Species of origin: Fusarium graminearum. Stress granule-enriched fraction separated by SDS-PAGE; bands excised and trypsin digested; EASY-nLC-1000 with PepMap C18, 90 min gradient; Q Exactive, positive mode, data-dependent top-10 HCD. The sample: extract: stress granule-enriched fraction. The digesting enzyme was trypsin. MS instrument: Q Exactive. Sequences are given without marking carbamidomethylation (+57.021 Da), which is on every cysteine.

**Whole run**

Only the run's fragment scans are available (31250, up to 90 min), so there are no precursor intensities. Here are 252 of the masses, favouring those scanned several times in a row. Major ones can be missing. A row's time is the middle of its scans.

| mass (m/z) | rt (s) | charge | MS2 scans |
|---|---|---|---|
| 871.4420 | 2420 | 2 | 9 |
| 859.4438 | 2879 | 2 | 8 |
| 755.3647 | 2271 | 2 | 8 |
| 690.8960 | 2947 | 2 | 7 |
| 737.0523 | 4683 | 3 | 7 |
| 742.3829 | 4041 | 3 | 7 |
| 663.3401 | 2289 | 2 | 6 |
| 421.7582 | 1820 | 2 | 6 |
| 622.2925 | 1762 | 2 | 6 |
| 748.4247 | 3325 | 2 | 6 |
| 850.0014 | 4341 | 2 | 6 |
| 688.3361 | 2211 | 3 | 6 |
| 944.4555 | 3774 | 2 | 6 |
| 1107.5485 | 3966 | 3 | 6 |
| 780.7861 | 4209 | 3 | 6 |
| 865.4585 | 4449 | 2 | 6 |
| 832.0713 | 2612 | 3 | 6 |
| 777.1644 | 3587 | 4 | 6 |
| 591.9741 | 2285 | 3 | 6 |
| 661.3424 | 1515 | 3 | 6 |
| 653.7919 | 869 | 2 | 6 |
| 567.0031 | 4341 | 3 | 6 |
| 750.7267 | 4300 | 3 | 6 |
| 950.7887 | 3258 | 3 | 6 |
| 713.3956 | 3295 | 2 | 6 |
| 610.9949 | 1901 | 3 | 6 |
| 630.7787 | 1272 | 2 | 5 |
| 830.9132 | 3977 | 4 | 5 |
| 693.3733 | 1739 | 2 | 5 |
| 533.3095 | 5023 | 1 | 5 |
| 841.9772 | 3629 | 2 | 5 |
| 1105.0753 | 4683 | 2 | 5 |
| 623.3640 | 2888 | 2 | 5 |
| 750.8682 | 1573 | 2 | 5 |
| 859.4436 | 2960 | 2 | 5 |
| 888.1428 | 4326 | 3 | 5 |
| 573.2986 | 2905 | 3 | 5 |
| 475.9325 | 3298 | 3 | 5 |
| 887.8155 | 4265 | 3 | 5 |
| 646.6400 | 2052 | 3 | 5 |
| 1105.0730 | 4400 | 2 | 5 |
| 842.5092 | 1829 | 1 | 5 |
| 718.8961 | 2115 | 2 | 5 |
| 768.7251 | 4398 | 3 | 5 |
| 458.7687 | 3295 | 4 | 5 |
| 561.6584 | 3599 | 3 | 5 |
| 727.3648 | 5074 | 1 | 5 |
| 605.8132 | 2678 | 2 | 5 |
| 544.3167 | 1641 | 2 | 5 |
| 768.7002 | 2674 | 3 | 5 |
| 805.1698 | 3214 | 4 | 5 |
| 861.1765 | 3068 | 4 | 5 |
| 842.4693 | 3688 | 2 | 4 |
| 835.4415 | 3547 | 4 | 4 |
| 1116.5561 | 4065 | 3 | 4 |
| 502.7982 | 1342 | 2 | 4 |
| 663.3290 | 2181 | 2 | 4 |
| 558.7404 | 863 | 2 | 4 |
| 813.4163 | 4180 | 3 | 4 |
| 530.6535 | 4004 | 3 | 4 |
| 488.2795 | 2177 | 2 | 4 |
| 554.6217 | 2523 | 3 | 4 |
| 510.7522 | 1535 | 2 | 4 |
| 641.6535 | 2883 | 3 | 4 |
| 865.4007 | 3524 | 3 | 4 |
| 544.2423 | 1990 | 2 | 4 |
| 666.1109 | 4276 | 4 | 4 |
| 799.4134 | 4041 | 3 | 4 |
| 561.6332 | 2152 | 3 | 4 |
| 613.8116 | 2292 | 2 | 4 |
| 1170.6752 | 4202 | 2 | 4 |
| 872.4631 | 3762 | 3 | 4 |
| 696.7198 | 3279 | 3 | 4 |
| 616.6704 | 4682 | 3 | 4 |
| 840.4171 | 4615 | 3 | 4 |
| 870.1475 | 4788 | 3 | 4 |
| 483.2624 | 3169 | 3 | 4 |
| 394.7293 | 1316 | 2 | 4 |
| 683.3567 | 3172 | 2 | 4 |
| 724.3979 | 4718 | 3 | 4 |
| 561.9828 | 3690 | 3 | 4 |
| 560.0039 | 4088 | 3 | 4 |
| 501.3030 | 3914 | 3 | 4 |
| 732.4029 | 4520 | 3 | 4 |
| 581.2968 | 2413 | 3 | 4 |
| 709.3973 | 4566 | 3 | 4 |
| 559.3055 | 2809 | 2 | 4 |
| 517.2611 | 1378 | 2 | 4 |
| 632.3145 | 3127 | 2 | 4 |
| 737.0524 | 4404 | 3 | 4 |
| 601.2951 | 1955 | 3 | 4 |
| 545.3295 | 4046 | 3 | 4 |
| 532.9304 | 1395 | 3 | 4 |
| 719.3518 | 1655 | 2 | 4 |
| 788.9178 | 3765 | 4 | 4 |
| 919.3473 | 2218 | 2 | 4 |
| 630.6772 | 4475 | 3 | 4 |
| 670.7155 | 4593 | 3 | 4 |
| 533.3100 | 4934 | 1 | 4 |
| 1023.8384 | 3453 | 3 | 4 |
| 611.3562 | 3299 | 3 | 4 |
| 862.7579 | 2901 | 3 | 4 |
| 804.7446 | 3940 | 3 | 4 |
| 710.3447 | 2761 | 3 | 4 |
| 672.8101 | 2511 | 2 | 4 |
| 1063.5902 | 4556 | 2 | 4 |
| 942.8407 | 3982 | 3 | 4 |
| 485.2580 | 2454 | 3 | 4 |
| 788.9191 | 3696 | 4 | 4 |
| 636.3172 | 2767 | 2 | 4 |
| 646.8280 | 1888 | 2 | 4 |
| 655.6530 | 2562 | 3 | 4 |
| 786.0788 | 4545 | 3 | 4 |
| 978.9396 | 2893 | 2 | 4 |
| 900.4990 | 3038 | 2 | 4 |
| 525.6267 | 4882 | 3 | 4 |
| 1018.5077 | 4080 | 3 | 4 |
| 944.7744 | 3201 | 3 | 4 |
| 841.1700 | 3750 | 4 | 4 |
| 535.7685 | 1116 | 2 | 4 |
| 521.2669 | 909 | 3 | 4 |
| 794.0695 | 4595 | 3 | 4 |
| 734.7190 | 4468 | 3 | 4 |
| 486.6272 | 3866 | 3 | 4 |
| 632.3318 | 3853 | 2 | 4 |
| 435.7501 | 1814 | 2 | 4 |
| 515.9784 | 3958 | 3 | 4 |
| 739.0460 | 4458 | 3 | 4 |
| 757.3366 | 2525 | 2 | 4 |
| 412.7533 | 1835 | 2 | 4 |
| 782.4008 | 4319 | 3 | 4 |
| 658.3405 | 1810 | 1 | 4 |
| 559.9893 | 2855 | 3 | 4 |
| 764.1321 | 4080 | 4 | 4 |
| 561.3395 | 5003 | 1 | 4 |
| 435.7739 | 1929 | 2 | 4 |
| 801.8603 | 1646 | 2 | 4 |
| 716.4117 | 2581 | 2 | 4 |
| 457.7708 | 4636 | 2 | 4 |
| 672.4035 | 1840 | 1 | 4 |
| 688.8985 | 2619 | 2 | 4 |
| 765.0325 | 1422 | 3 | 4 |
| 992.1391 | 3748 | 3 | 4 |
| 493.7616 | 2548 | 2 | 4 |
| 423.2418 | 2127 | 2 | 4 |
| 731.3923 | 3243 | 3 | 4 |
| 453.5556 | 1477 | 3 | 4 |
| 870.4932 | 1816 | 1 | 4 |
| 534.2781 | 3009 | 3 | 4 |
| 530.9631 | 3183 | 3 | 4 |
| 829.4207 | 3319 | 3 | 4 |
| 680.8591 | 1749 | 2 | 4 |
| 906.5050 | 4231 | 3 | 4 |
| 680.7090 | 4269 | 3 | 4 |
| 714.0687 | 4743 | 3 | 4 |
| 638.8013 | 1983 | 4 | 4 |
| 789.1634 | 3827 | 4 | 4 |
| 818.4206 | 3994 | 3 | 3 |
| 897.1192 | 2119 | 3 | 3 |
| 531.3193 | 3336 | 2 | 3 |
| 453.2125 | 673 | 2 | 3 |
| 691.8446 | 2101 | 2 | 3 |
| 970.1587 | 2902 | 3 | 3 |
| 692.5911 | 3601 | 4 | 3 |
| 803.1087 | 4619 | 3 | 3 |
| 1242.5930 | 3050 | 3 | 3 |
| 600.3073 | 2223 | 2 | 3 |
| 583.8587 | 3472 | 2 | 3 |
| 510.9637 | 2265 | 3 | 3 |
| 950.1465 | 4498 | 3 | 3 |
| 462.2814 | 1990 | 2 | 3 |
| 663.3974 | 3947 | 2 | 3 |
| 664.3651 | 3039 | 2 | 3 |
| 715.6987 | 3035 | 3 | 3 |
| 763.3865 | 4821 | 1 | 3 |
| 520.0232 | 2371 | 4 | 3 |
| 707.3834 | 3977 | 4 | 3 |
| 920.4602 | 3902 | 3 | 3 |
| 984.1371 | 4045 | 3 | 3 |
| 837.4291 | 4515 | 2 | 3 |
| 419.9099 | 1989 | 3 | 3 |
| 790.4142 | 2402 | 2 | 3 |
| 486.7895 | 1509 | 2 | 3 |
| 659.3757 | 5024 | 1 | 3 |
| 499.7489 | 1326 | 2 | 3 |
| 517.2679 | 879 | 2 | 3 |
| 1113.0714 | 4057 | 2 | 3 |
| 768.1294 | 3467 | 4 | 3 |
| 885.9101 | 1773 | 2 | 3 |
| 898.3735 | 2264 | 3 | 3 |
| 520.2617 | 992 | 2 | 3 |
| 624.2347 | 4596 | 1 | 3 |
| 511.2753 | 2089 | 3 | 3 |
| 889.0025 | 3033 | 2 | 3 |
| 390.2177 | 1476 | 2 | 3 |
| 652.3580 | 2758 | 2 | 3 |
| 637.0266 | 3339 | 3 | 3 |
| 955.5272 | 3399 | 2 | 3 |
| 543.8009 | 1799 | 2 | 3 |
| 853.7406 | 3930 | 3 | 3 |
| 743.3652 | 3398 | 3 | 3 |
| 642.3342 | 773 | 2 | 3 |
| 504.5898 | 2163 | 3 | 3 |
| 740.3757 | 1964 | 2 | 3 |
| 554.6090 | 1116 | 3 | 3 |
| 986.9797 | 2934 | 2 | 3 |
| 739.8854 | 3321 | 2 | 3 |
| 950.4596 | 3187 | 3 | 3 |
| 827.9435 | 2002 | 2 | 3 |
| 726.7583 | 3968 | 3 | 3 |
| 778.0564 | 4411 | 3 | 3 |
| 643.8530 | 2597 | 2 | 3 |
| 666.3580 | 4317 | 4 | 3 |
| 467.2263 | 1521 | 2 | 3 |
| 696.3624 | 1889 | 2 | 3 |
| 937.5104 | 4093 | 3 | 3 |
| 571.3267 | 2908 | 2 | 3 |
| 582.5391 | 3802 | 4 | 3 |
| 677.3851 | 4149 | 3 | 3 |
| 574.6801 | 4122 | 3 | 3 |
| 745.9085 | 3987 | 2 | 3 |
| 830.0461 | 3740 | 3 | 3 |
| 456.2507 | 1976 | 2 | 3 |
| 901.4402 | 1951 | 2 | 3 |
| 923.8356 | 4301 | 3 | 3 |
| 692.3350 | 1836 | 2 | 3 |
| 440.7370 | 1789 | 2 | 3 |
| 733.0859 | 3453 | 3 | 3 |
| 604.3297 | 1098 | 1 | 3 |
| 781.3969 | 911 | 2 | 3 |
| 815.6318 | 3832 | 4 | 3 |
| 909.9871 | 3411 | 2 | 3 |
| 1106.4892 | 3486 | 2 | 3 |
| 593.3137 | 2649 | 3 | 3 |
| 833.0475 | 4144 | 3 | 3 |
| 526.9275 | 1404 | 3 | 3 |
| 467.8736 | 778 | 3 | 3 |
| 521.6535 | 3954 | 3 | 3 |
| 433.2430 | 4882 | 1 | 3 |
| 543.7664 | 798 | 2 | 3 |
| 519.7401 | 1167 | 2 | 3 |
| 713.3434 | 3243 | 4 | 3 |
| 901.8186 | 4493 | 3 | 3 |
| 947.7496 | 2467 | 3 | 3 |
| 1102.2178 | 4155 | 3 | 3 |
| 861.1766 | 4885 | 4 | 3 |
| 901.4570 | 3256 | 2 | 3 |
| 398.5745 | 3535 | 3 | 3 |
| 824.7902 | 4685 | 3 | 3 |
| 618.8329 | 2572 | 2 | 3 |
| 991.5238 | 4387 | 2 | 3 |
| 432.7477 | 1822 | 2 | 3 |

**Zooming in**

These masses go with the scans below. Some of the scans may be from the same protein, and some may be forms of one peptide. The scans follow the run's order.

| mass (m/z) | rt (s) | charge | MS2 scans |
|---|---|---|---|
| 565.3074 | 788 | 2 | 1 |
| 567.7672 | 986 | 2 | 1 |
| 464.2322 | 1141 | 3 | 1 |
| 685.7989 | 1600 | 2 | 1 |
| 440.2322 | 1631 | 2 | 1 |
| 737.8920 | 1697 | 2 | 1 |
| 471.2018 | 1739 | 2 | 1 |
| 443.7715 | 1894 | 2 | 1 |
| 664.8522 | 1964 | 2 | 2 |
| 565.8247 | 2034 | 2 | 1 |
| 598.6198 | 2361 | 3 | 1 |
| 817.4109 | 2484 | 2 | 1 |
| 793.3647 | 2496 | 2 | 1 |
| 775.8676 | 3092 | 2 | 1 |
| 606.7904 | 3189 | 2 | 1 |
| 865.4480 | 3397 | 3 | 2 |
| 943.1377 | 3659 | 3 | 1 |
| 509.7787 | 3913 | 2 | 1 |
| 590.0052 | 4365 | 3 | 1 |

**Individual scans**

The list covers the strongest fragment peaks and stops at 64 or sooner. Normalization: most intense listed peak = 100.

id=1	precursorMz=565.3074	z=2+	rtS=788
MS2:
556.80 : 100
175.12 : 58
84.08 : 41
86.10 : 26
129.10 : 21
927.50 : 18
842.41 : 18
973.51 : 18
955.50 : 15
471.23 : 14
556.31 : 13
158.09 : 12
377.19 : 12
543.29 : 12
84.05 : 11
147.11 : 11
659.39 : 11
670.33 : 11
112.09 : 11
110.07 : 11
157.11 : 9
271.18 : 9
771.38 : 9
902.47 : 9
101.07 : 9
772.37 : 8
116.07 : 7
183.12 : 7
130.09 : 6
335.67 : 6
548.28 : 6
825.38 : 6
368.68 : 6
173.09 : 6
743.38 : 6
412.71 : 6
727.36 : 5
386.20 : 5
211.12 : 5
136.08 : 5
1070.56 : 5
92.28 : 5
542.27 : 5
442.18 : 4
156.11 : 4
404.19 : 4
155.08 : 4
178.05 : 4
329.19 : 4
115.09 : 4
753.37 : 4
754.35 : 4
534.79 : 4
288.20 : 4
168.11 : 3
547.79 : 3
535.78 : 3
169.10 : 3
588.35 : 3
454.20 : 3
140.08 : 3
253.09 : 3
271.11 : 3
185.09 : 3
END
Peptide: RAGGEKGDAIR, 0.99
Protein: HIT-type domain-containing protein (FUG_LOCUS541974, A0A2H3H9I1, Gibberella zeae)
Fragment matches: y1 175.12; y2 288.20; y6 659.39; y9 902.47; y10 973.51; b5 471.23; b8 771.38; b8++ 386.20; b9 842.41; b10 955.50; y1-H2O 157.11; y1-NH3 158.09; y2-NH3 271.18; b2-NH3 211.12; b5-NH3 454.20; b8-H2O 753.37; b8-NH3 754.35; b8-H2O++ 377.19; b9-NH3 825.38; b9-H2O++ 412.71; a10 927.50; parent-H2O++ 556.31; parent-NH3++ 556.80; imm. E-H2O 84.05; imm. K-NH3 84.08; imm. L/I 86.10; imm. R-NH3 112.09

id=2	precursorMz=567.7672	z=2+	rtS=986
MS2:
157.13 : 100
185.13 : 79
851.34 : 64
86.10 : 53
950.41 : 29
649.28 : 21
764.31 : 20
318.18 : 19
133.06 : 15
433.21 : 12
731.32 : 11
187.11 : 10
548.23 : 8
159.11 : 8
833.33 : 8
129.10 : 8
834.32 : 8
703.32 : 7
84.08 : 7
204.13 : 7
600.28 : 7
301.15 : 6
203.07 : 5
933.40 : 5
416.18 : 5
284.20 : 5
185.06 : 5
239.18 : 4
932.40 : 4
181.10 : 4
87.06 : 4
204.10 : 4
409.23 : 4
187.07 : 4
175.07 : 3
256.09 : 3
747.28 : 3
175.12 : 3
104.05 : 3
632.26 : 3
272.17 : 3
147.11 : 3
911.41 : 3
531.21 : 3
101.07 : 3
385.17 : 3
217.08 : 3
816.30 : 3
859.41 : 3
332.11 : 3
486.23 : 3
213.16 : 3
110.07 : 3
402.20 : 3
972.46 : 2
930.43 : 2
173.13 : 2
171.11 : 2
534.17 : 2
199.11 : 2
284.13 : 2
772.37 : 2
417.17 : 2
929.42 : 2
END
Peptide: ALVSDTDDNGK, 0.99
Protein: Uncharacterized protein (FUG_LOCUS337063, A0A2H3HLA7, Gibberella zeae)
Fragment matches: y1 147.11; y2 204.13; y3 318.18; y4 433.21; y5 548.23; y6 649.28; y7 764.31; y8 851.34; y9 950.41; b2 185.13; b3 284.20; y1-H2O 129.10; y2-NH3 187.11; y3-NH3 301.15; y4-NH3 416.18; y5-NH3 531.21; y7-NH3 747.28; y8-H2O 833.33; y8-NH3 834.32; y8-H2O++ 417.17; y9-H2O 932.40; a2 157.13; int(SD-CO) 175.07; int(SD-H2O) 185.06; int(SD) 203.07; int(LV) 213.16; int(DT) 217.08; int(DTD) 332.11; imm. K-NH3 84.08; imm. L/I 86.10; imm. N 87.06

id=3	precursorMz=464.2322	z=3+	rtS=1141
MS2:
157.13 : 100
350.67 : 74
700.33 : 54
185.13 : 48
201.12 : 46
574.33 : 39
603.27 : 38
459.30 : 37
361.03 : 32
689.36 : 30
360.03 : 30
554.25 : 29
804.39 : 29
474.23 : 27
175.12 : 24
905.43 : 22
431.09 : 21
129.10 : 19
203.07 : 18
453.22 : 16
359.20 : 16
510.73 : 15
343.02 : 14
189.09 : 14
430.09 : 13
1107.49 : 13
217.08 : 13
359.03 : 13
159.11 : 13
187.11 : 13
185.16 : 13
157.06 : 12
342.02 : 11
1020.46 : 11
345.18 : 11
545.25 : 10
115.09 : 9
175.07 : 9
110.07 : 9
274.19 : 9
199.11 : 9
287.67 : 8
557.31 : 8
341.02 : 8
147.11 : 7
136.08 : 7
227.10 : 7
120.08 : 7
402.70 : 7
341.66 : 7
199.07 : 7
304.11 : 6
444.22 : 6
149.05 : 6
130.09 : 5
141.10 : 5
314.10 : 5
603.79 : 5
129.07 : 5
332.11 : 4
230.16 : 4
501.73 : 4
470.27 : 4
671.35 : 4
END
Relative to scan 2, this peptide measures about 256.15 Da heavier. The peaks in common include scan 2's b2. Moved by the same mass: scan 2's y3 to 574.33 (y5 here), y4 to 689.36 (y6 here), y5 to 804.39 (y7 here), y6 to 905.43 (y8 here), y7 to 1020.46 (y9 here).
Peptide: ALVSDTDDN(deam)GKVR, 0.99
Protein: Uncharacterized protein (FUG_LOCUS337063, A0A2H3HLA7, Gibberella zeae)
Fragment matches: y1 175.12; y2 274.19; y4 459.30; y4++ 230.16; y5 574.33; y5++ 287.67; y6 689.36; y6++ 345.18; y7 804.39; y7++ 402.70; y8 905.43; y8++ 453.22; y9 1020.46; y9++ 510.73; y10 1107.49; y10++ 554.25; y11++ 603.79; b2 185.13; y5-NH3 557.31; y6-H2O 671.35; y8-H2O++ 444.22; y9-H2O++ 501.73; y10-H2O++ 545.25; a2 157.13; int(VS-CO) 159.11; int(SD-CO) 175.07; int(VS) 187.11; int(DT-CO) 189.09; int(DT-H2O) 199.07; int(SD) 203.07; int(DT) 217.08; int(SDT) 304.11; int(DTD-H2O) 314.10; int(DTD) 332.11

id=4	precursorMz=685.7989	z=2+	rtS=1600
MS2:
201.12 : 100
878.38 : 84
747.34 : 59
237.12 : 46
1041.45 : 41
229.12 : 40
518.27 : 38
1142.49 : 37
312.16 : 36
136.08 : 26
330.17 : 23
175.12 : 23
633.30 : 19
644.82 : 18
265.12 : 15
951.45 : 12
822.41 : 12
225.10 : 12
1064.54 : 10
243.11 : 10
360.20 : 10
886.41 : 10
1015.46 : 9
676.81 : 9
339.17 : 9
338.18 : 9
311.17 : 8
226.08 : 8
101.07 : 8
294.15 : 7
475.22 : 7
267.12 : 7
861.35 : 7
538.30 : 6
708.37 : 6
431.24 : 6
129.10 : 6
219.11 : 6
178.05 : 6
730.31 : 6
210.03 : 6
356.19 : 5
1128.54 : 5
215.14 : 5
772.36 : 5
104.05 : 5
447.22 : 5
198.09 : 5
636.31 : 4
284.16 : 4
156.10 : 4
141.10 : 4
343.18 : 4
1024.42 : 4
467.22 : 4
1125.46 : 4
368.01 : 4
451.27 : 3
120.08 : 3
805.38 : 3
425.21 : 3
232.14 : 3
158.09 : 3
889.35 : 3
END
Peptide: DITYMNDSAGQR, 0.90
Protein: Acyl-CoA desaturase (FUG_LOCUS356165, A0A2H3G5X3, Gibberella zeae)
Fragment matches: y1 175.12; y3 360.20; y4 431.24; y5 518.27; y6 633.30; y7 747.34; y8 878.38; y9 1041.45; y10 1142.49; b2 229.12; b3 330.17; y1-NH3 158.09; y3-NH3 343.18; y7-NH3 730.31; y8-NH3 861.35; y9-NH3 1024.42; y10-NH3 1125.46; b3-H2O 312.16; b4-H2O 475.22; a2 201.12; int(IT) 215.14; int(TY-CO) 237.12; int(TY) 265.12; imm. Q 101.07; imm. M 104.05; imm. Y 136.08

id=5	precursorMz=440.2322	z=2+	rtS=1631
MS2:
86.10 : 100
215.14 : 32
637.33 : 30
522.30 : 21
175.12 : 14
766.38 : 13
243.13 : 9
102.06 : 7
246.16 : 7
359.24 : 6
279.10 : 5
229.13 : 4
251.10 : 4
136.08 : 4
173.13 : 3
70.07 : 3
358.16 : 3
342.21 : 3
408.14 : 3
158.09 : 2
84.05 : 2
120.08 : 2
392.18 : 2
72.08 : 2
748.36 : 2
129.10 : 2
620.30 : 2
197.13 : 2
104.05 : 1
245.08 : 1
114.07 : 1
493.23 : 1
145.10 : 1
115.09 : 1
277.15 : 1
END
Peptide: LEDYIAR, 0.99
Protein: Uncharacterized protein (FUG_LOCUS337063, A0A2H3HLA7, Gibberella zeae)
Fragment matches: y1 175.12; y2 246.16; y3 359.24; y4 522.30; y5 637.33; y6 766.38; b2 243.13; b3 358.16; y1-NH3 158.09; y2-NH3 229.13; y3-NH3 342.21; y5-NH3 620.30; y6-H2O 748.36; a2 215.14; int(ED) 245.08; int(DY-CO) 251.10; int(YI) 277.15; int(DY) 279.10; int(DYI) 392.18; int(EDY) 408.14; imm. E-H2O 84.05; imm. L/I 86.10; imm. E 102.06; imm. Y 136.08

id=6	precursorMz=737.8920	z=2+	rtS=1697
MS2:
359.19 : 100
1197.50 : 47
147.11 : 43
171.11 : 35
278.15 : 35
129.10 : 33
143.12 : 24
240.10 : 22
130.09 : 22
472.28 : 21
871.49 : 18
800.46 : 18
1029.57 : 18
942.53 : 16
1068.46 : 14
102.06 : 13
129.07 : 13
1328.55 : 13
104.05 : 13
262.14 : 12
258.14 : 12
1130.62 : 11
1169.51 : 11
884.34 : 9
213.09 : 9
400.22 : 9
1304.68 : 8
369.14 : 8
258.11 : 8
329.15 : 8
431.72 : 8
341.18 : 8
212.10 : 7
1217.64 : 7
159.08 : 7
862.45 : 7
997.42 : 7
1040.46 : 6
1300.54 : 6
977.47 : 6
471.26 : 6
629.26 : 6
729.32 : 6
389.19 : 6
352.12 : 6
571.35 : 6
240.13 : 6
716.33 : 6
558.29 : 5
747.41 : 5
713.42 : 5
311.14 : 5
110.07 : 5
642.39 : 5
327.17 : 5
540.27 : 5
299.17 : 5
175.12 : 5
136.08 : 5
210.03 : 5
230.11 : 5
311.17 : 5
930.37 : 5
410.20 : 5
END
Peptide: VASSTSAASAAVIPDK, 0.99
Protein: Uncharacterized protein (FUG_LOCUS337063, A0A2H3HLA7, Gibberella zeae)
Fragment matches: y1 147.11; y2 262.14; y3 359.19; y4 472.28; y5 571.35; y6 642.39; y7 713.42; y8 800.46; y9 871.49; y10 942.53; y13 1217.64; y14 1304.68; b2 171.11; b3 258.14; y1-H2O 129.10; y1-NH3 130.09; y3-H2O 341.18; b3-H2O 240.13; b4-H2O 327.17; a2 143.12; int(AS) 159.08; int(SAA-H2O) 212.10; int(PD) 213.09; int(SAA) 230.11

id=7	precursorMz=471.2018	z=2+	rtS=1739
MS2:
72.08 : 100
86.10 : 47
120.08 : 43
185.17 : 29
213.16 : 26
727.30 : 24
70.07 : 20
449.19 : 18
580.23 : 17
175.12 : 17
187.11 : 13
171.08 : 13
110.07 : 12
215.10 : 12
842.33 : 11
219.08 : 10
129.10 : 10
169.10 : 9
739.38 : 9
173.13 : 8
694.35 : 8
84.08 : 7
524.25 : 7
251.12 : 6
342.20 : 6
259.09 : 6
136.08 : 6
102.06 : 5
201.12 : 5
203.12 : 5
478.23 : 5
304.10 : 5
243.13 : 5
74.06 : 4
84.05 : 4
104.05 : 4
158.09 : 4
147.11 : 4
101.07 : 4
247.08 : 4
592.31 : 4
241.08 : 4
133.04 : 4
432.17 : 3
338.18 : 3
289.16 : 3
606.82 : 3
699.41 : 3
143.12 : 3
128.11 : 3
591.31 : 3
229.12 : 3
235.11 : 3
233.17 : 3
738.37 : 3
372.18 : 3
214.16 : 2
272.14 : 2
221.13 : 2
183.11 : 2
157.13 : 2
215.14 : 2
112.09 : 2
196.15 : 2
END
Peptide: VDFMCNR, 0.99
Protein: Uncharacterized protein (FUG_LOCUS337063, A0A2H3HLA7, Gibberella zeae)
Fragment matches: y1 175.12; y2 289.16; y3 449.19; y4 580.23; y5 727.30; y6 842.33; b2 215.10; y1-NH3 158.09; y2-NH3 272.14; y3-NH3 432.17; a2 187.11; imm. V 72.08; imm. M 104.05; imm. R-NH3 112.09; imm. F 120.08; imm. C(cam) 133.04

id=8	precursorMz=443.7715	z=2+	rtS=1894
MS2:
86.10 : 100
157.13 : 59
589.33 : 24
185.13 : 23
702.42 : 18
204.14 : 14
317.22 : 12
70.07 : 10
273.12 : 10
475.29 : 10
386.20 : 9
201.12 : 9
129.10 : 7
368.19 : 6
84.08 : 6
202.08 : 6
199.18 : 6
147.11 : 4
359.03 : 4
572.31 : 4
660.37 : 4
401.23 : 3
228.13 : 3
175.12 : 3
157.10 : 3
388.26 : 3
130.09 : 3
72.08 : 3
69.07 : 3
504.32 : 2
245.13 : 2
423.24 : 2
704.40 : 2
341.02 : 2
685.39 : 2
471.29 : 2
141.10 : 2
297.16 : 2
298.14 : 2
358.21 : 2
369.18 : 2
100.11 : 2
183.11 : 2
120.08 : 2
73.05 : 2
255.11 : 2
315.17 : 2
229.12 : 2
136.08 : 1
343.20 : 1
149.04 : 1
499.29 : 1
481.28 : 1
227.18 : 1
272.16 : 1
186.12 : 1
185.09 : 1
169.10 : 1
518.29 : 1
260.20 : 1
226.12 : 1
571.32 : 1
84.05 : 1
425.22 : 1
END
Peptide: ALINSAIGK, 0.99
Protein: Acyl-CoA desaturase (FUG_LOCUS356165, A0A2H3G5X3, Gibberella zeae)
Fragment matches: y1 147.11; y2 204.14; y3 317.22; y4 388.26; y5 475.29; y6 589.33; y7 702.42; b2 185.13; b5 499.29; y1-H2O 129.10; y1-NH3 130.09; y2-H2O 186.12; y6-H2O 571.32; y6-NH3 572.31; y7-NH3 685.39; y7-NH3++ 343.20; b5-H2O 481.28; a2 157.13; a5 471.29; int(LI-CO) 199.18; int(NS) 202.08; int(LI) 227.18; int(IN) 228.13; int(NSA-H2O) 255.11; int(SAI) 272.16; int(NSA) 273.12; int(INS-H2O) 297.16; int(INS) 315.17; int(INSA) 386.20; imm. K-NH3 84.08; imm. L/I 86.10

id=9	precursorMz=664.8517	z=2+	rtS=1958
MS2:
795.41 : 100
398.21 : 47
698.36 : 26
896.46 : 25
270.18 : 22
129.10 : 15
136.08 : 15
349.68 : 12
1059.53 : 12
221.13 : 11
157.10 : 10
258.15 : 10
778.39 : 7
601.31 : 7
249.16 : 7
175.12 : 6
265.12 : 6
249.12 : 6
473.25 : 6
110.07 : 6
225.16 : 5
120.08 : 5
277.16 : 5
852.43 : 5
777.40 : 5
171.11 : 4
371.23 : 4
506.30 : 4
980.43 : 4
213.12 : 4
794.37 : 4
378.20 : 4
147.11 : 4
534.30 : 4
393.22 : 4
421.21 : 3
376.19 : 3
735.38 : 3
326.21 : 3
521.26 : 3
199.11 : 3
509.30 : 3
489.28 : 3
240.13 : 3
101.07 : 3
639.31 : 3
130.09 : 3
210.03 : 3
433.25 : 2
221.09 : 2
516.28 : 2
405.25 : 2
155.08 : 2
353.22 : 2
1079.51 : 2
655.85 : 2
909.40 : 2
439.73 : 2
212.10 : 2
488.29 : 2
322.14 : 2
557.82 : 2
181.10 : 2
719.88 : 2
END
Peptide: GVLYTPPGAPNSR, 0.99
Protein: Uncharacterized protein (FUG_LOCUS337063, A0A2H3HLA7, Gibberella zeae)
Fragment matches: y1 175.12; y4 473.25; y6 601.31; y7 698.36; y7++ 349.68; y8 795.41; y8++ 398.21; y9 896.46; y10 1059.53; b2 157.10; b3 270.18; b4 433.25; b5 534.30; y8-H2O 777.40; y8-NH3 778.39; y9-H2O++ 439.73; y10-H2O++ 521.26; b5-H2O 516.28; a2 129.10; a4 405.25; a5 506.30; parent-H2O++ 655.85; int(PG) 155.08; int(TP-CO) 171.11; int(TP-H2O) 181.10; int(TP) 199.11; int(PN) 212.10; int(LY-CO) 249.16; int(YT) 265.12; int(LY) 277.16; int(LYT) 378.20; imm. Y 136.08

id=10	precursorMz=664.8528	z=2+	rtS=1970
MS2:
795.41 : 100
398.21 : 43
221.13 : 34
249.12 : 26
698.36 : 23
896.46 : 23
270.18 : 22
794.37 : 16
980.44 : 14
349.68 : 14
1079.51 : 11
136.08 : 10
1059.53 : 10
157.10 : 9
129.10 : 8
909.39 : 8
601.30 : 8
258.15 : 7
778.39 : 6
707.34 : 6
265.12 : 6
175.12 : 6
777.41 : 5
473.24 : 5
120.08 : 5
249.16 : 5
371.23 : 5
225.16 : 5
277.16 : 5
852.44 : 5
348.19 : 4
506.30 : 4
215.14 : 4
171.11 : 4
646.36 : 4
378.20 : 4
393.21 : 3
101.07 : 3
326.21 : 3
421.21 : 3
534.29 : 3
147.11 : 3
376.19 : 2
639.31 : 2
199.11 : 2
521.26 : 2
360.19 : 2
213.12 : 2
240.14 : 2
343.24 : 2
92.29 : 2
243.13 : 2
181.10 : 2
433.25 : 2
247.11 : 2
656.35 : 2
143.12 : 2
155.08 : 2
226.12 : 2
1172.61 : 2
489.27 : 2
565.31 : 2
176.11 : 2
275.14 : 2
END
Same precursor as scan 9 and at about the same time. Shared peaks include scan 9's y4, y6, y7, y7++, y8, y8++, y9 and y10.
Peptide: GVLYTPPGAPNSR, 0.99
Protein: Uncharacterized protein (FUG_LOCUS337063, A0A2H3HLA7, Gibberella zeae)
Fragment matches: y1 175.12; y4 473.24; y6 601.30; y7 698.36; y7++ 349.68; y8 795.41; y8++ 398.21; y9 896.46; y10 1059.53; y11 1172.61; b2 157.10; b3 270.18; b4 433.25; b5 534.29; y8-H2O 777.41; y8-NH3 778.39; y10-H2O++ 521.26; a2 129.10; a5 506.30; int(PG) 155.08; int(TP-CO) 171.11; int(TP-H2O) 181.10; int(TP) 199.11; int(PGA) 226.12; int(YT-H2O) 247.11; int(LY-CO) 249.16; int(YT) 265.12; int(LY) 277.16; int(LYT-H2O) 360.19; int(LYT) 378.20; imm. Y 136.08

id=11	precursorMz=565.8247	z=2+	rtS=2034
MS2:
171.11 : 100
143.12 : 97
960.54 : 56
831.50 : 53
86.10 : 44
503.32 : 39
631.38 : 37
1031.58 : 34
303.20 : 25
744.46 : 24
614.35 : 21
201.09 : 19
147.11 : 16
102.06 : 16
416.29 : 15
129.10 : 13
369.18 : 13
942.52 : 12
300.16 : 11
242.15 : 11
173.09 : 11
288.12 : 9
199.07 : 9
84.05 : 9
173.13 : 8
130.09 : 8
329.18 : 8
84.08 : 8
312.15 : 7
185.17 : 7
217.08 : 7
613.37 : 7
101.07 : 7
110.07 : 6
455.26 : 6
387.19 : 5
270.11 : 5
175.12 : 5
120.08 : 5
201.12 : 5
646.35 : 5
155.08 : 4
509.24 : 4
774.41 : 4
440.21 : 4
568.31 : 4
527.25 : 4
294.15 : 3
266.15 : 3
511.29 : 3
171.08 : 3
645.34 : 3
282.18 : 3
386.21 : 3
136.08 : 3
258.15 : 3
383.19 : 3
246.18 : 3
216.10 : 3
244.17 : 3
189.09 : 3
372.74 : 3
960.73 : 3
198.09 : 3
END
Peptide: VAESIQSLGVK, 0.99
Protein: Uncharacterized protein (FUG_LOCUS337063, A0A2H3HLA7, Gibberella zeae)
Fragment matches: y1 147.11; y2 246.18; y3 303.20; y4 416.29; y5 503.32; y6 631.38; y7 744.46; y7++ 372.74; y8 831.50; y9 960.54; y10 1031.58; b2 171.11; b3 300.16; b4 387.19; y1-H2O 129.10; y1-NH3 130.09; y6-H2O 613.37; y6-NH3 614.35; y9-H2O 942.52; b4-H2O 369.18; a2 143.12; int(AE-CO) 173.09; int(SI-CO) 173.13; int(ES-CO) 189.09; int(QS-H2O) 198.09; int(ES-H2O) 199.07; int(AE) 201.09; int(SI) 201.12; int(QS) 216.10; int(ES) 217.08; int(IQ) 242.15; int(SLG) 258.15; int(AES-H2O) 270.11; int(AES) 288.12; int(SIQ) 329.18; int(QSLG) 386.21; imm. E-H2O 84.05; imm. K-NH3 84.08; imm. L/I 86.10; imm. Q 101.07; imm. E 102.06

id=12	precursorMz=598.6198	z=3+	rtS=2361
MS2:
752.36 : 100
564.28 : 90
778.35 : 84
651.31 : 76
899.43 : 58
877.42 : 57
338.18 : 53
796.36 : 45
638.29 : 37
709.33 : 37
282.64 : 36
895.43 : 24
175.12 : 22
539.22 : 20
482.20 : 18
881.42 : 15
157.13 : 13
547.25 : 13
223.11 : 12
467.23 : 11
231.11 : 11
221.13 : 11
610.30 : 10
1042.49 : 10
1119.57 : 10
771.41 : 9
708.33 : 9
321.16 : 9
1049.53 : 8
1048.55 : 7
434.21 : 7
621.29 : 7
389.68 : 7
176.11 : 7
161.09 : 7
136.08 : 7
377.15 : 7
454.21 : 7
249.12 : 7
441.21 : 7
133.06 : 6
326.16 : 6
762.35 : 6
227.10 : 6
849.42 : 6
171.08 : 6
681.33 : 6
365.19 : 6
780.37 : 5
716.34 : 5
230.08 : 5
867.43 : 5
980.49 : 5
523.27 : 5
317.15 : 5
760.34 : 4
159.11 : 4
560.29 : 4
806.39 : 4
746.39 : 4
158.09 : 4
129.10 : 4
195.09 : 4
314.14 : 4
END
Peptide: DGTAHGVASVFTSPEYR, 0.99
Protein: Uncharacterized protein (FUG_LOCUS337063, A0A2H3HLA7, Gibberella zeae)
Fragment matches: y1 175.12; y2 338.18; y3 467.23; y4 564.28; y4++ 282.64; y5 651.31; y5++ 326.16; y6 752.36; y7 899.43; b5 482.20; b6 539.22; b7 638.29; b8 709.33; b9 796.36; b10 895.43; b11 1042.49; y1-NH3 158.09; y2-NH3 321.16; y4-NH3 547.25; y5-H2O++ 317.15; y7-H2O 881.42; y7-H2O++ 441.21; y8-H2O 980.49; b9-H2O 778.35; b9-H2O++ 389.68; b10-H2O 877.42; a5 454.21; a8 681.33; a10 867.43; int(HG) 195.09; int(FT-CO) 221.13; int(PE) 227.10; int(FT-H2O) 231.11; int(FT) 249.12; int(SPE) 314.14; int(AHGV) 365.19; imm. Y 136.08

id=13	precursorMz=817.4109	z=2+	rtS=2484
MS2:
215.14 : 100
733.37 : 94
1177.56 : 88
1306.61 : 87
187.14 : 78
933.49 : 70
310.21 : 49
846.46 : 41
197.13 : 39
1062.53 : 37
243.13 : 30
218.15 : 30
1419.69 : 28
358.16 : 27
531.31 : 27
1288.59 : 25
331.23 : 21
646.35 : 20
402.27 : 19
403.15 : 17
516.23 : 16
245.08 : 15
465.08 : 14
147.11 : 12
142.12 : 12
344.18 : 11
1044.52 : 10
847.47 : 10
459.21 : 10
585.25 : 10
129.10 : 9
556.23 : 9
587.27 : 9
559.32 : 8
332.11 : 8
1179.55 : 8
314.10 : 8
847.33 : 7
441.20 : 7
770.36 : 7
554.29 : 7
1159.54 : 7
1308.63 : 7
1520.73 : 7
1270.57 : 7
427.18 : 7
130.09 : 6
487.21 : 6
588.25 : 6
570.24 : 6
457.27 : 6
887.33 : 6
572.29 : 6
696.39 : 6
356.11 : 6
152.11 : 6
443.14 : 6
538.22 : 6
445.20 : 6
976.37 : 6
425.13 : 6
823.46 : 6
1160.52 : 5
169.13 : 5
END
Peptide: LTIEDESISDEALAK, 0.99
Protein: Uncharacterized protein (FUG_LOCUS337063, A0A2H3HLA7, Gibberella zeae)
Fragment matches: y1 147.11; y2 218.15; y3 331.23; y4 402.27; y5 531.31; y6 646.35; y7 733.37; y8 846.46; y9 933.49; y10 1062.53; y11 1177.56; y12 1306.61; y13 1419.69; y14 1520.73; b2 215.14; b4 457.27; b5 572.29; y1-H2O 129.10; y1-NH3 130.09; y10-H2O 1044.52; y11-NH3 1160.52; y12-H2O 1288.59; b2-H2O 197.13; b3-H2O 310.21; b5-H2O 554.29; b7-H2O 770.36; a2 187.14; int(IE) 243.13; int(ED) 245.08; int(DES-H2O) 314.10; int(DES) 332.11; int(TIE) 344.18; int(IED) 358.16; int(SDEA) 403.15; int(TIED) 459.21; int(IEDE) 487.21

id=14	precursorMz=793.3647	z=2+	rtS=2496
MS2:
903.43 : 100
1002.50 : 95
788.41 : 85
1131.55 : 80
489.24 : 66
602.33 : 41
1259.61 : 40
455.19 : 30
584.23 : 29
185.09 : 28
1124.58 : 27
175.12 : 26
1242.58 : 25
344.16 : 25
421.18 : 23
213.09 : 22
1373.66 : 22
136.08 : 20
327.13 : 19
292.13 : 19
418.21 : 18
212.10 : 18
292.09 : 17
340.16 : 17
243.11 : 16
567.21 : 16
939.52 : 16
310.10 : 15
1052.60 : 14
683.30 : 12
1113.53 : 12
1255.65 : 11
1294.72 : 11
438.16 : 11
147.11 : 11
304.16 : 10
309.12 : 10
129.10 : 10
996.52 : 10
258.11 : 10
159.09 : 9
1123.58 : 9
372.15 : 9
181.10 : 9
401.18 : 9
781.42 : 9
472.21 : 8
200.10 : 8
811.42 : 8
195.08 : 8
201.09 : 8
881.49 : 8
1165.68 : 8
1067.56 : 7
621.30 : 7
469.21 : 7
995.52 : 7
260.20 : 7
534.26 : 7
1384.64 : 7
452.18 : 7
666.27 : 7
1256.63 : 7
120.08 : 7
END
Peptide: DPNQEVDWIANER, 0.99
Protein: Uncharacterized protein (FUG_LOCUS337063, A0A2H3HLA7, Gibberella zeae)
Fragment matches: y1 175.12; y2 304.16; y3 418.21; y4 489.24; y5 602.33; y6 788.41; y7 903.43; y8 1002.50; y9 1131.55; y10 1259.61; y11 1373.66; b2 213.09; b3 327.13; b4 455.19; b5 584.23; b6 683.30; y3-NH3 401.18; y4-NH3 472.21; y9-H2O 1113.53; y10-NH3 1242.58; y10-H2O++ 621.30; b2-H2O 195.08; b3-H2O 309.12; b3-NH3 310.10; b4-NH3 438.16; b5-NH3 567.21; b6-NH3 666.27; a2 185.09; int(PN) 212.10; int(NQ) 243.11; int(QE) 258.11; int(PNQ) 340.16; int(NQE) 372.15; int(PNQE) 469.21; imm. W 159.09
Apparently also in the isolation window: GAAEMGADVAITYASR (2+), giving b3 200.10; y7 781.42; y9 995.52; y11 1123.58

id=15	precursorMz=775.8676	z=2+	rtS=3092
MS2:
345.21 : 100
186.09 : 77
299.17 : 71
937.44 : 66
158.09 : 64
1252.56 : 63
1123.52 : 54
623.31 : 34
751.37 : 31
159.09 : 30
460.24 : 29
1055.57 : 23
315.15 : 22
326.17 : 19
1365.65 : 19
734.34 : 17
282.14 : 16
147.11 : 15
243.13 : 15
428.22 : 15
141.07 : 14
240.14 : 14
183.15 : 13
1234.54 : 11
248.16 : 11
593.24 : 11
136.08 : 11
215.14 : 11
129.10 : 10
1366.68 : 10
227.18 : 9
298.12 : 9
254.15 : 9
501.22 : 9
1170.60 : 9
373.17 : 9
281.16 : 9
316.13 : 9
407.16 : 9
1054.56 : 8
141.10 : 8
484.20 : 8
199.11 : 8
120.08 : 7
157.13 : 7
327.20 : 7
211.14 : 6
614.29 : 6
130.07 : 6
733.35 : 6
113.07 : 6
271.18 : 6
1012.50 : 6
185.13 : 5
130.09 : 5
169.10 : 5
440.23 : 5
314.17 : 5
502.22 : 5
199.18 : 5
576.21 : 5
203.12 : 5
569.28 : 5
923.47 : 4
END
Peptide: NAIEWWQYDPTK, 0.99
Protein: Acyl-CoA desaturase (FUG_LOCUS356165, A0A2H3G5X3, Gibberella zeae)
Fragment matches: y1 147.11; y2 248.16; y3 345.21; y4 460.24; y5 623.31; y6 751.37; y7 937.44; y8 1123.52; y9 1252.56; y10 1365.65; b2 186.09; b3 299.17; b4 428.22; b5 614.29; y1-H2O 129.10; y1-NH3 130.09; y3-H2O 327.20; y6-H2O 733.35; y6-NH3 734.34; b3-H2O 281.16; b3-NH3 282.14; a2 158.09; a3 271.18; int(AI-CO) 157.13; int(AI) 185.13; int(PT) 199.11; int(IE-CO) 215.14; int(IE) 243.13; int(EW-H2O) 298.12; int(AIE) 314.17; int(WQ) 315.15; int(EW) 316.13; int(WW) 373.17; int(QYD) 407.16; int(WQYD) 593.24; imm. Y 136.08; imm. W 159.09

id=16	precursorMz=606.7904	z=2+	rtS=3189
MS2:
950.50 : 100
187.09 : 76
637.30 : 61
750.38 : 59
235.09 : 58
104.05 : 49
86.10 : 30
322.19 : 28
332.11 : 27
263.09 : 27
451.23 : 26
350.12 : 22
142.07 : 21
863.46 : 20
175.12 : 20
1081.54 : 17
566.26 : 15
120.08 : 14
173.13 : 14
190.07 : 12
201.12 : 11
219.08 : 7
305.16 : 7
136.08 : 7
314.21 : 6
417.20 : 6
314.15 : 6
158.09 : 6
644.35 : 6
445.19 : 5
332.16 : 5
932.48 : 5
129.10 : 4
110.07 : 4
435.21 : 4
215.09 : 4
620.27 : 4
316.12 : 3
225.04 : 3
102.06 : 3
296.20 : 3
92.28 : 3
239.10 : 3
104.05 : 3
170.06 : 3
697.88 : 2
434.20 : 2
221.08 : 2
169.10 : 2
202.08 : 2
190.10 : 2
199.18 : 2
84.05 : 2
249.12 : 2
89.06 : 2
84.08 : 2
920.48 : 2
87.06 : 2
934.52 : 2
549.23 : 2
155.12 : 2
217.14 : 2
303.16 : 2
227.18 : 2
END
Peptide: MMSLLADEFR, 0.99
Protein: Uncharacterized protein (FUG_LOCUS337063, A0A2H3HLA7, Gibberella zeae)
Fragment matches: y1 175.12; y2 322.19; y3 451.23; y4 566.26; y5 637.30; y6 750.38; y7 863.46; y8 950.50; y9 1081.54; b2 263.09; b3 350.12; y1-NH3 158.09; y2-NH3 305.16; y3-NH3 434.20; y4-NH3 549.23; y5-NH3 620.27; y8-H2O 932.48; b3-H2O 332.11; b4-H2O 445.19; a2 235.09; int(SL-CO) 173.13; int(LL-CO) 199.18; int(SL) 201.12; int(MS) 219.08; int(LL) 227.18; int(SLL-H2O) 296.20; int(MSL-H2O) 314.15; int(SLL) 314.21; int(ADE) 316.12; int(MSL) 332.16; imm. E-H2O 84.05; imm. L/I 86.10; imm. E 102.06; imm. M 104.05; imm. F 120.08

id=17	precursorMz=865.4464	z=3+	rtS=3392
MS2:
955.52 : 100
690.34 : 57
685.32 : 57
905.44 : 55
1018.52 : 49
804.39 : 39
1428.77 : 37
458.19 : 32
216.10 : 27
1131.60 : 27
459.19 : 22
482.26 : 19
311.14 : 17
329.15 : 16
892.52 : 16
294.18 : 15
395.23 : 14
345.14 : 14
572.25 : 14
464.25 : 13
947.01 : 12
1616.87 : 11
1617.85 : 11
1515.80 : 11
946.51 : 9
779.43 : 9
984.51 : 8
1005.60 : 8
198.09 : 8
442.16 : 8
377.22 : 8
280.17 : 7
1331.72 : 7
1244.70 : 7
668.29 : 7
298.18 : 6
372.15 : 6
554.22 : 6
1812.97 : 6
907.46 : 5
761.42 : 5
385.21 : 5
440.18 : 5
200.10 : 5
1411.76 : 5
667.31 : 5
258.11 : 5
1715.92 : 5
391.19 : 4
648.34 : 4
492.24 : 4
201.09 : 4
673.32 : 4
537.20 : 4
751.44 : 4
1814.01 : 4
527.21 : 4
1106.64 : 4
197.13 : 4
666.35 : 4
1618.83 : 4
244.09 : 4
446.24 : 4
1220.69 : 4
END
Peptide: (ac)-ASQENLPPVTSPSLILTNPTTSER, 0.99
Protein: Uncharacterized protein (FUG_LOCUS337063, A0A2H3HLA7, Gibberella zeae)
Fragment matches: y3 391.19; y4 492.24; y6 690.34; y7 804.39; y8 905.44; y9 1018.52; y10 1131.60; y12 1331.72; y13 1428.77; y14 1515.80; y15 1616.87; y16 1715.92; y17 1812.97; y18++ 955.52; b2 201.09; b3 329.15; b4 458.19; b6 685.32; y6-NH3 673.32; y18-H2O++ 946.51; b3-H2O 311.14; b4-H2O 440.18; b5-H2O 554.22; b6-H2O 667.31; b6-NH3 668.29; int(PV) 197.13; int(SQ-H2O) 198.09; int(SQ) 216.10; int(EN) 244.09; int(QE) 258.11; int(PVT-H2O) 280.17; int(PPV) 294.18; int(PVT) 298.18; int(SQE) 345.14; int(QEN) 372.15; int(PVTS) 385.21; int(PPVT) 395.23; int(SQEN) 459.19; int(PPVTS) 482.26; y18-H2O++ isotope 947.01

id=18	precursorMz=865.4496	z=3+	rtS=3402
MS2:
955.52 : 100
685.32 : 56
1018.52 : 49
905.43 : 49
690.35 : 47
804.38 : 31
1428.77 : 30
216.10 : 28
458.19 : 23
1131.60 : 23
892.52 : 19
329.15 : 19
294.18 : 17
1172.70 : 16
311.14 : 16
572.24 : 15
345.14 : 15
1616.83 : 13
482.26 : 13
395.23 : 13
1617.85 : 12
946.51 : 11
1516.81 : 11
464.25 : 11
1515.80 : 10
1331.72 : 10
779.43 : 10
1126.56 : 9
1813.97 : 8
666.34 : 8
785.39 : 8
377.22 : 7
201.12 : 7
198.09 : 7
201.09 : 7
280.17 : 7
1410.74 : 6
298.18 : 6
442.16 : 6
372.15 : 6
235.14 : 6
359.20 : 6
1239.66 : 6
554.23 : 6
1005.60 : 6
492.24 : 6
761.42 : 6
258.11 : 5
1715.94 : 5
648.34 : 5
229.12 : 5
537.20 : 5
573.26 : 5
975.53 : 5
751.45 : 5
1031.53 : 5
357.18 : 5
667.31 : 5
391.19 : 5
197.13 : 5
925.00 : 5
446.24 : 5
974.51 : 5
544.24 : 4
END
Same precursor as scan 17 and at about the same time. The peaks in common include that scan's y8, y9, y10, y12, y13, y14, y16 and y18++.
Peptide: (ac)-ASQENLPPVTSPSLILTNPTTSER, 0.99
Protein: Uncharacterized protein (FUG_LOCUS337063, A0A2H3HLA7, Gibberella zeae)
Fragment matches: y3 391.19; y4 492.24; y6 690.35; y7 804.38; y8 905.43; y9 1018.52; y10 1131.60; y12 1331.72; y13 1428.77; y14 1515.80; y16 1715.94; y18++ 955.52; b2 201.09; b3 329.15; b4 458.19; b5 572.24; b6 685.32; y13-H2O 1410.74; y18-H2O++ 946.51; b3-H2O 311.14; b5-H2O 554.23; b6-H2O 667.31; a5 544.24; int(PV) 197.13; int(SQ-H2O) 198.09; int(VT) 201.12; int(SQ) 216.10; int(QE) 258.11; int(PVT-H2O) 280.17; int(PPV) 294.18; int(PVT) 298.18; int(SQE) 345.14; int(ENL) 357.18; int(QEN) 372.15; int(PPVT) 395.23; int(PPVTS) 482.26; y14 isotope 1516.81

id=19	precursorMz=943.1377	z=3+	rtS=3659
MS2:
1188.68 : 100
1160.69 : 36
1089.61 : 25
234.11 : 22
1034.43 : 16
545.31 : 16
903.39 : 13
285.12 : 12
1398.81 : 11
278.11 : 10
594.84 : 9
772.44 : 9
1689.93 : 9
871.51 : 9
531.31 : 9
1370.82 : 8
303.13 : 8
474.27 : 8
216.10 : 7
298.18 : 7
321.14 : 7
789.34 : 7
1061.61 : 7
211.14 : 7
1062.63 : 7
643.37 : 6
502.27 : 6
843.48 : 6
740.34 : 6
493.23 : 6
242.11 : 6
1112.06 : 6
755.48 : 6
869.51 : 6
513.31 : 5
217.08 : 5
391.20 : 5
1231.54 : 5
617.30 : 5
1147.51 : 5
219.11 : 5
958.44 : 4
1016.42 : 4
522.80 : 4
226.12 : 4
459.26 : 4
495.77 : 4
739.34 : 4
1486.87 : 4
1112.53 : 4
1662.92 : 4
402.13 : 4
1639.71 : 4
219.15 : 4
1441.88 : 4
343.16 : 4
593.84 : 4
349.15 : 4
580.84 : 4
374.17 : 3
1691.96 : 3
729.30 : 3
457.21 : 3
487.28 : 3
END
Peptide: unidentified

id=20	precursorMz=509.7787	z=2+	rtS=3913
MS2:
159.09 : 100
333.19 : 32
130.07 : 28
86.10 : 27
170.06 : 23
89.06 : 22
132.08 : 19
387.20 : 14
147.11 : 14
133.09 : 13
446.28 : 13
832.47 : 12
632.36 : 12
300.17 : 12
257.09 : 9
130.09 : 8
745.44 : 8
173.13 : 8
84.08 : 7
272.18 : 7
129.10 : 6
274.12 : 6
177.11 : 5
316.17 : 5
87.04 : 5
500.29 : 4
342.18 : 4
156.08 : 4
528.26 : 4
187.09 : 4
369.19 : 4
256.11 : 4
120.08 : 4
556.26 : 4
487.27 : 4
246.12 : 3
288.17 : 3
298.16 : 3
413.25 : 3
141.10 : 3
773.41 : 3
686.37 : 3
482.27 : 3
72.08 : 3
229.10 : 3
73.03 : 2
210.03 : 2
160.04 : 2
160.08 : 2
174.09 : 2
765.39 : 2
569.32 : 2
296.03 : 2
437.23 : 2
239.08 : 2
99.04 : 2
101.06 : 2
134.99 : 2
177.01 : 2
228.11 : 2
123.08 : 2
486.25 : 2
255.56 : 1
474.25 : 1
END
Peptide: WSIWLWK, 0.99
Protein: Acyl-CoA desaturase (FUG_LOCUS356165, A0A2H3G5X3, Gibberella zeae)
Fragment matches: y1 147.11; y2 333.19; y3 446.28; y4 632.36; y5 745.44; y6 832.47; b2 274.12; b3 387.20; b5 686.37; y1-H2O 129.10; y1-NH3 130.09; y2-NH3 316.17; b2-H2O 256.11; b3-H2O 369.19; a2 246.12; int(IW-CO) 272.18; int(IW) 300.17; int(IWL) 413.25; int(WLW) 486.25; int(SIWL) 500.29; imm. K-NH3 84.08; imm. L/I 86.10; imm. W 159.09

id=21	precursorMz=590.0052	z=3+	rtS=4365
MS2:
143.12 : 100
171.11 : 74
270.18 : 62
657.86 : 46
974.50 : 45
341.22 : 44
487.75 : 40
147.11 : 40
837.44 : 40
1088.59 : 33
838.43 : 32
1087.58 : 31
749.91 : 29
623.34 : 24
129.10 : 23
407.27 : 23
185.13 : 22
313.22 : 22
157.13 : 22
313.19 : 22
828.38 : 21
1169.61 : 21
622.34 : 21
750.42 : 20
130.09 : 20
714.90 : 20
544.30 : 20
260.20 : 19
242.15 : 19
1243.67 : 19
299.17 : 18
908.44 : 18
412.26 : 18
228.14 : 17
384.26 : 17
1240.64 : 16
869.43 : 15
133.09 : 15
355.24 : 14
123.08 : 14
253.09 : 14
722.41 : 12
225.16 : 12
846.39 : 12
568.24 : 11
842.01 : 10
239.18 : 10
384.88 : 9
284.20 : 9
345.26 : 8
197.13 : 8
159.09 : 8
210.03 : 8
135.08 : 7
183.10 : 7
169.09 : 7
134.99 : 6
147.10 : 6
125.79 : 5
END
Peptide: GLVAIAGVIHDVTDFIK, 0.99
Protein: Acyl-CoA desaturase (FUG_LOCUS356165, A0A2H3G5X3, Gibberella zeae)
Fragment matches: y1 147.11; y2 260.20; y3 407.27; y5 623.34; y6 722.41; y7 837.44; y8 974.50; y8++ 487.75; y9 1087.58; y9++ 544.30; y11 1243.67; y11++ 622.34; y12++ 657.86; y14++ 749.91; b2 171.11; b3 270.18; b4 341.22; y1-H2O 129.10; y1-NH3 130.09; y10-NH3 1169.61; a2 143.12; a4 313.22; int(AI-CO) 157.13; int(AI) 185.13; int(AGV) 228.14; int(IAG) 242.15; int(HD) 253.09; int(LVA) 284.20; int(AIAG) 313.19; int(VAIA) 355.24; y9 isotope 1088.59

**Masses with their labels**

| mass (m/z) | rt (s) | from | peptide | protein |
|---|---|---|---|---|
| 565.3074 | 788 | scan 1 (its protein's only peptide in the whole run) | RAGGEKGDAIR | HIT-type domain-containing protein (A0A2H3H9I1) (rests on one peptide) |
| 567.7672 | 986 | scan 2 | ALVSDTDDNGK | Uncharacterized protein (A0A2H3HLA7) |
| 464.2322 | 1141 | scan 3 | ALVSDTDDN(deam)GKVR | Uncharacterized protein (A0A2H3HLA7) |
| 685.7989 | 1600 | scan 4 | DITYMNDSAGQR | Acyl-CoA desaturase (A0A2H3G5X3) |
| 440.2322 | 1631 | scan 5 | LEDYIAR | Uncharacterized protein (A0A2H3HLA7) |
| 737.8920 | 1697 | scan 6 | VASSTSAASAAVIPDK | Uncharacterized protein (A0A2H3HLA7) |
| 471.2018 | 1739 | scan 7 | VDFMCNR | Uncharacterized protein (A0A2H3HLA7) |
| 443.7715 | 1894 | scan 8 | ALINSAIGK | Acyl-CoA desaturase (A0A2H3G5X3) |
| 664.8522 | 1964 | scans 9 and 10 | GVLYTPPGAPNSR | Uncharacterized protein (A0A2H3HLA7) |
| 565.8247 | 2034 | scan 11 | VAESIQSLGVK | Uncharacterized protein (A0A2H3HLA7) |
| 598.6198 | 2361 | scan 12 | DGTAHGVASVFTSPEYR | Uncharacterized protein (A0A2H3HLA7) |
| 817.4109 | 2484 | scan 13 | LTIEDESISDEALAK | Uncharacterized protein (A0A2H3HLA7) |
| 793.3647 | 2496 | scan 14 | DPNQEVDWIANER | Uncharacterized protein (A0A2H3HLA7) |
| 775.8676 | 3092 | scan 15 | NAIEWWQYDPTK | Acyl-CoA desaturase (A0A2H3G5X3) |
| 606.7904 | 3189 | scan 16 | MMSLLADEFR | Uncharacterized protein (A0A2H3HLA7) |
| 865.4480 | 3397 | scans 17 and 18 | (ac)-ASQENLPPVTSPSLILTNPTTSER | Uncharacterized protein (A0A2H3HLA7) |
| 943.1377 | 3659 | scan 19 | unlabelled | - |
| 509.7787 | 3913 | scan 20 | WSIWLWK | Acyl-CoA desaturase (A0A2H3G5X3) |
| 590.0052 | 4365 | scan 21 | GLVAIAGVIHDVTDFIK | Acyl-CoA desaturase (A0A2H3G5X3) |

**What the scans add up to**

- Scans 2, 3, 5, 6, 7, 9, 10, 11, 12, 13, 14, 16, 17 and 18: 12 peptides of Uncharacterized protein (FUG_LOCUS337063, A0A2H3HLA7, Gibberella zeae). These scans cover residues 2-25, 42-48, 91-120, 128-137, 212-227, 237-243, 253-265, 291-305, 338-348 and 366-378 of its 382 residues.
- Scans 4, 8, 15, 20 and 21: 5 peptides of Acyl-CoA desaturase (FUG_LOCUS356165, A0A2H3G5X3, Gibberella zeae). These scans cover residues 286-304, 365-381, 388-396 and 443-454 of its 475 residues.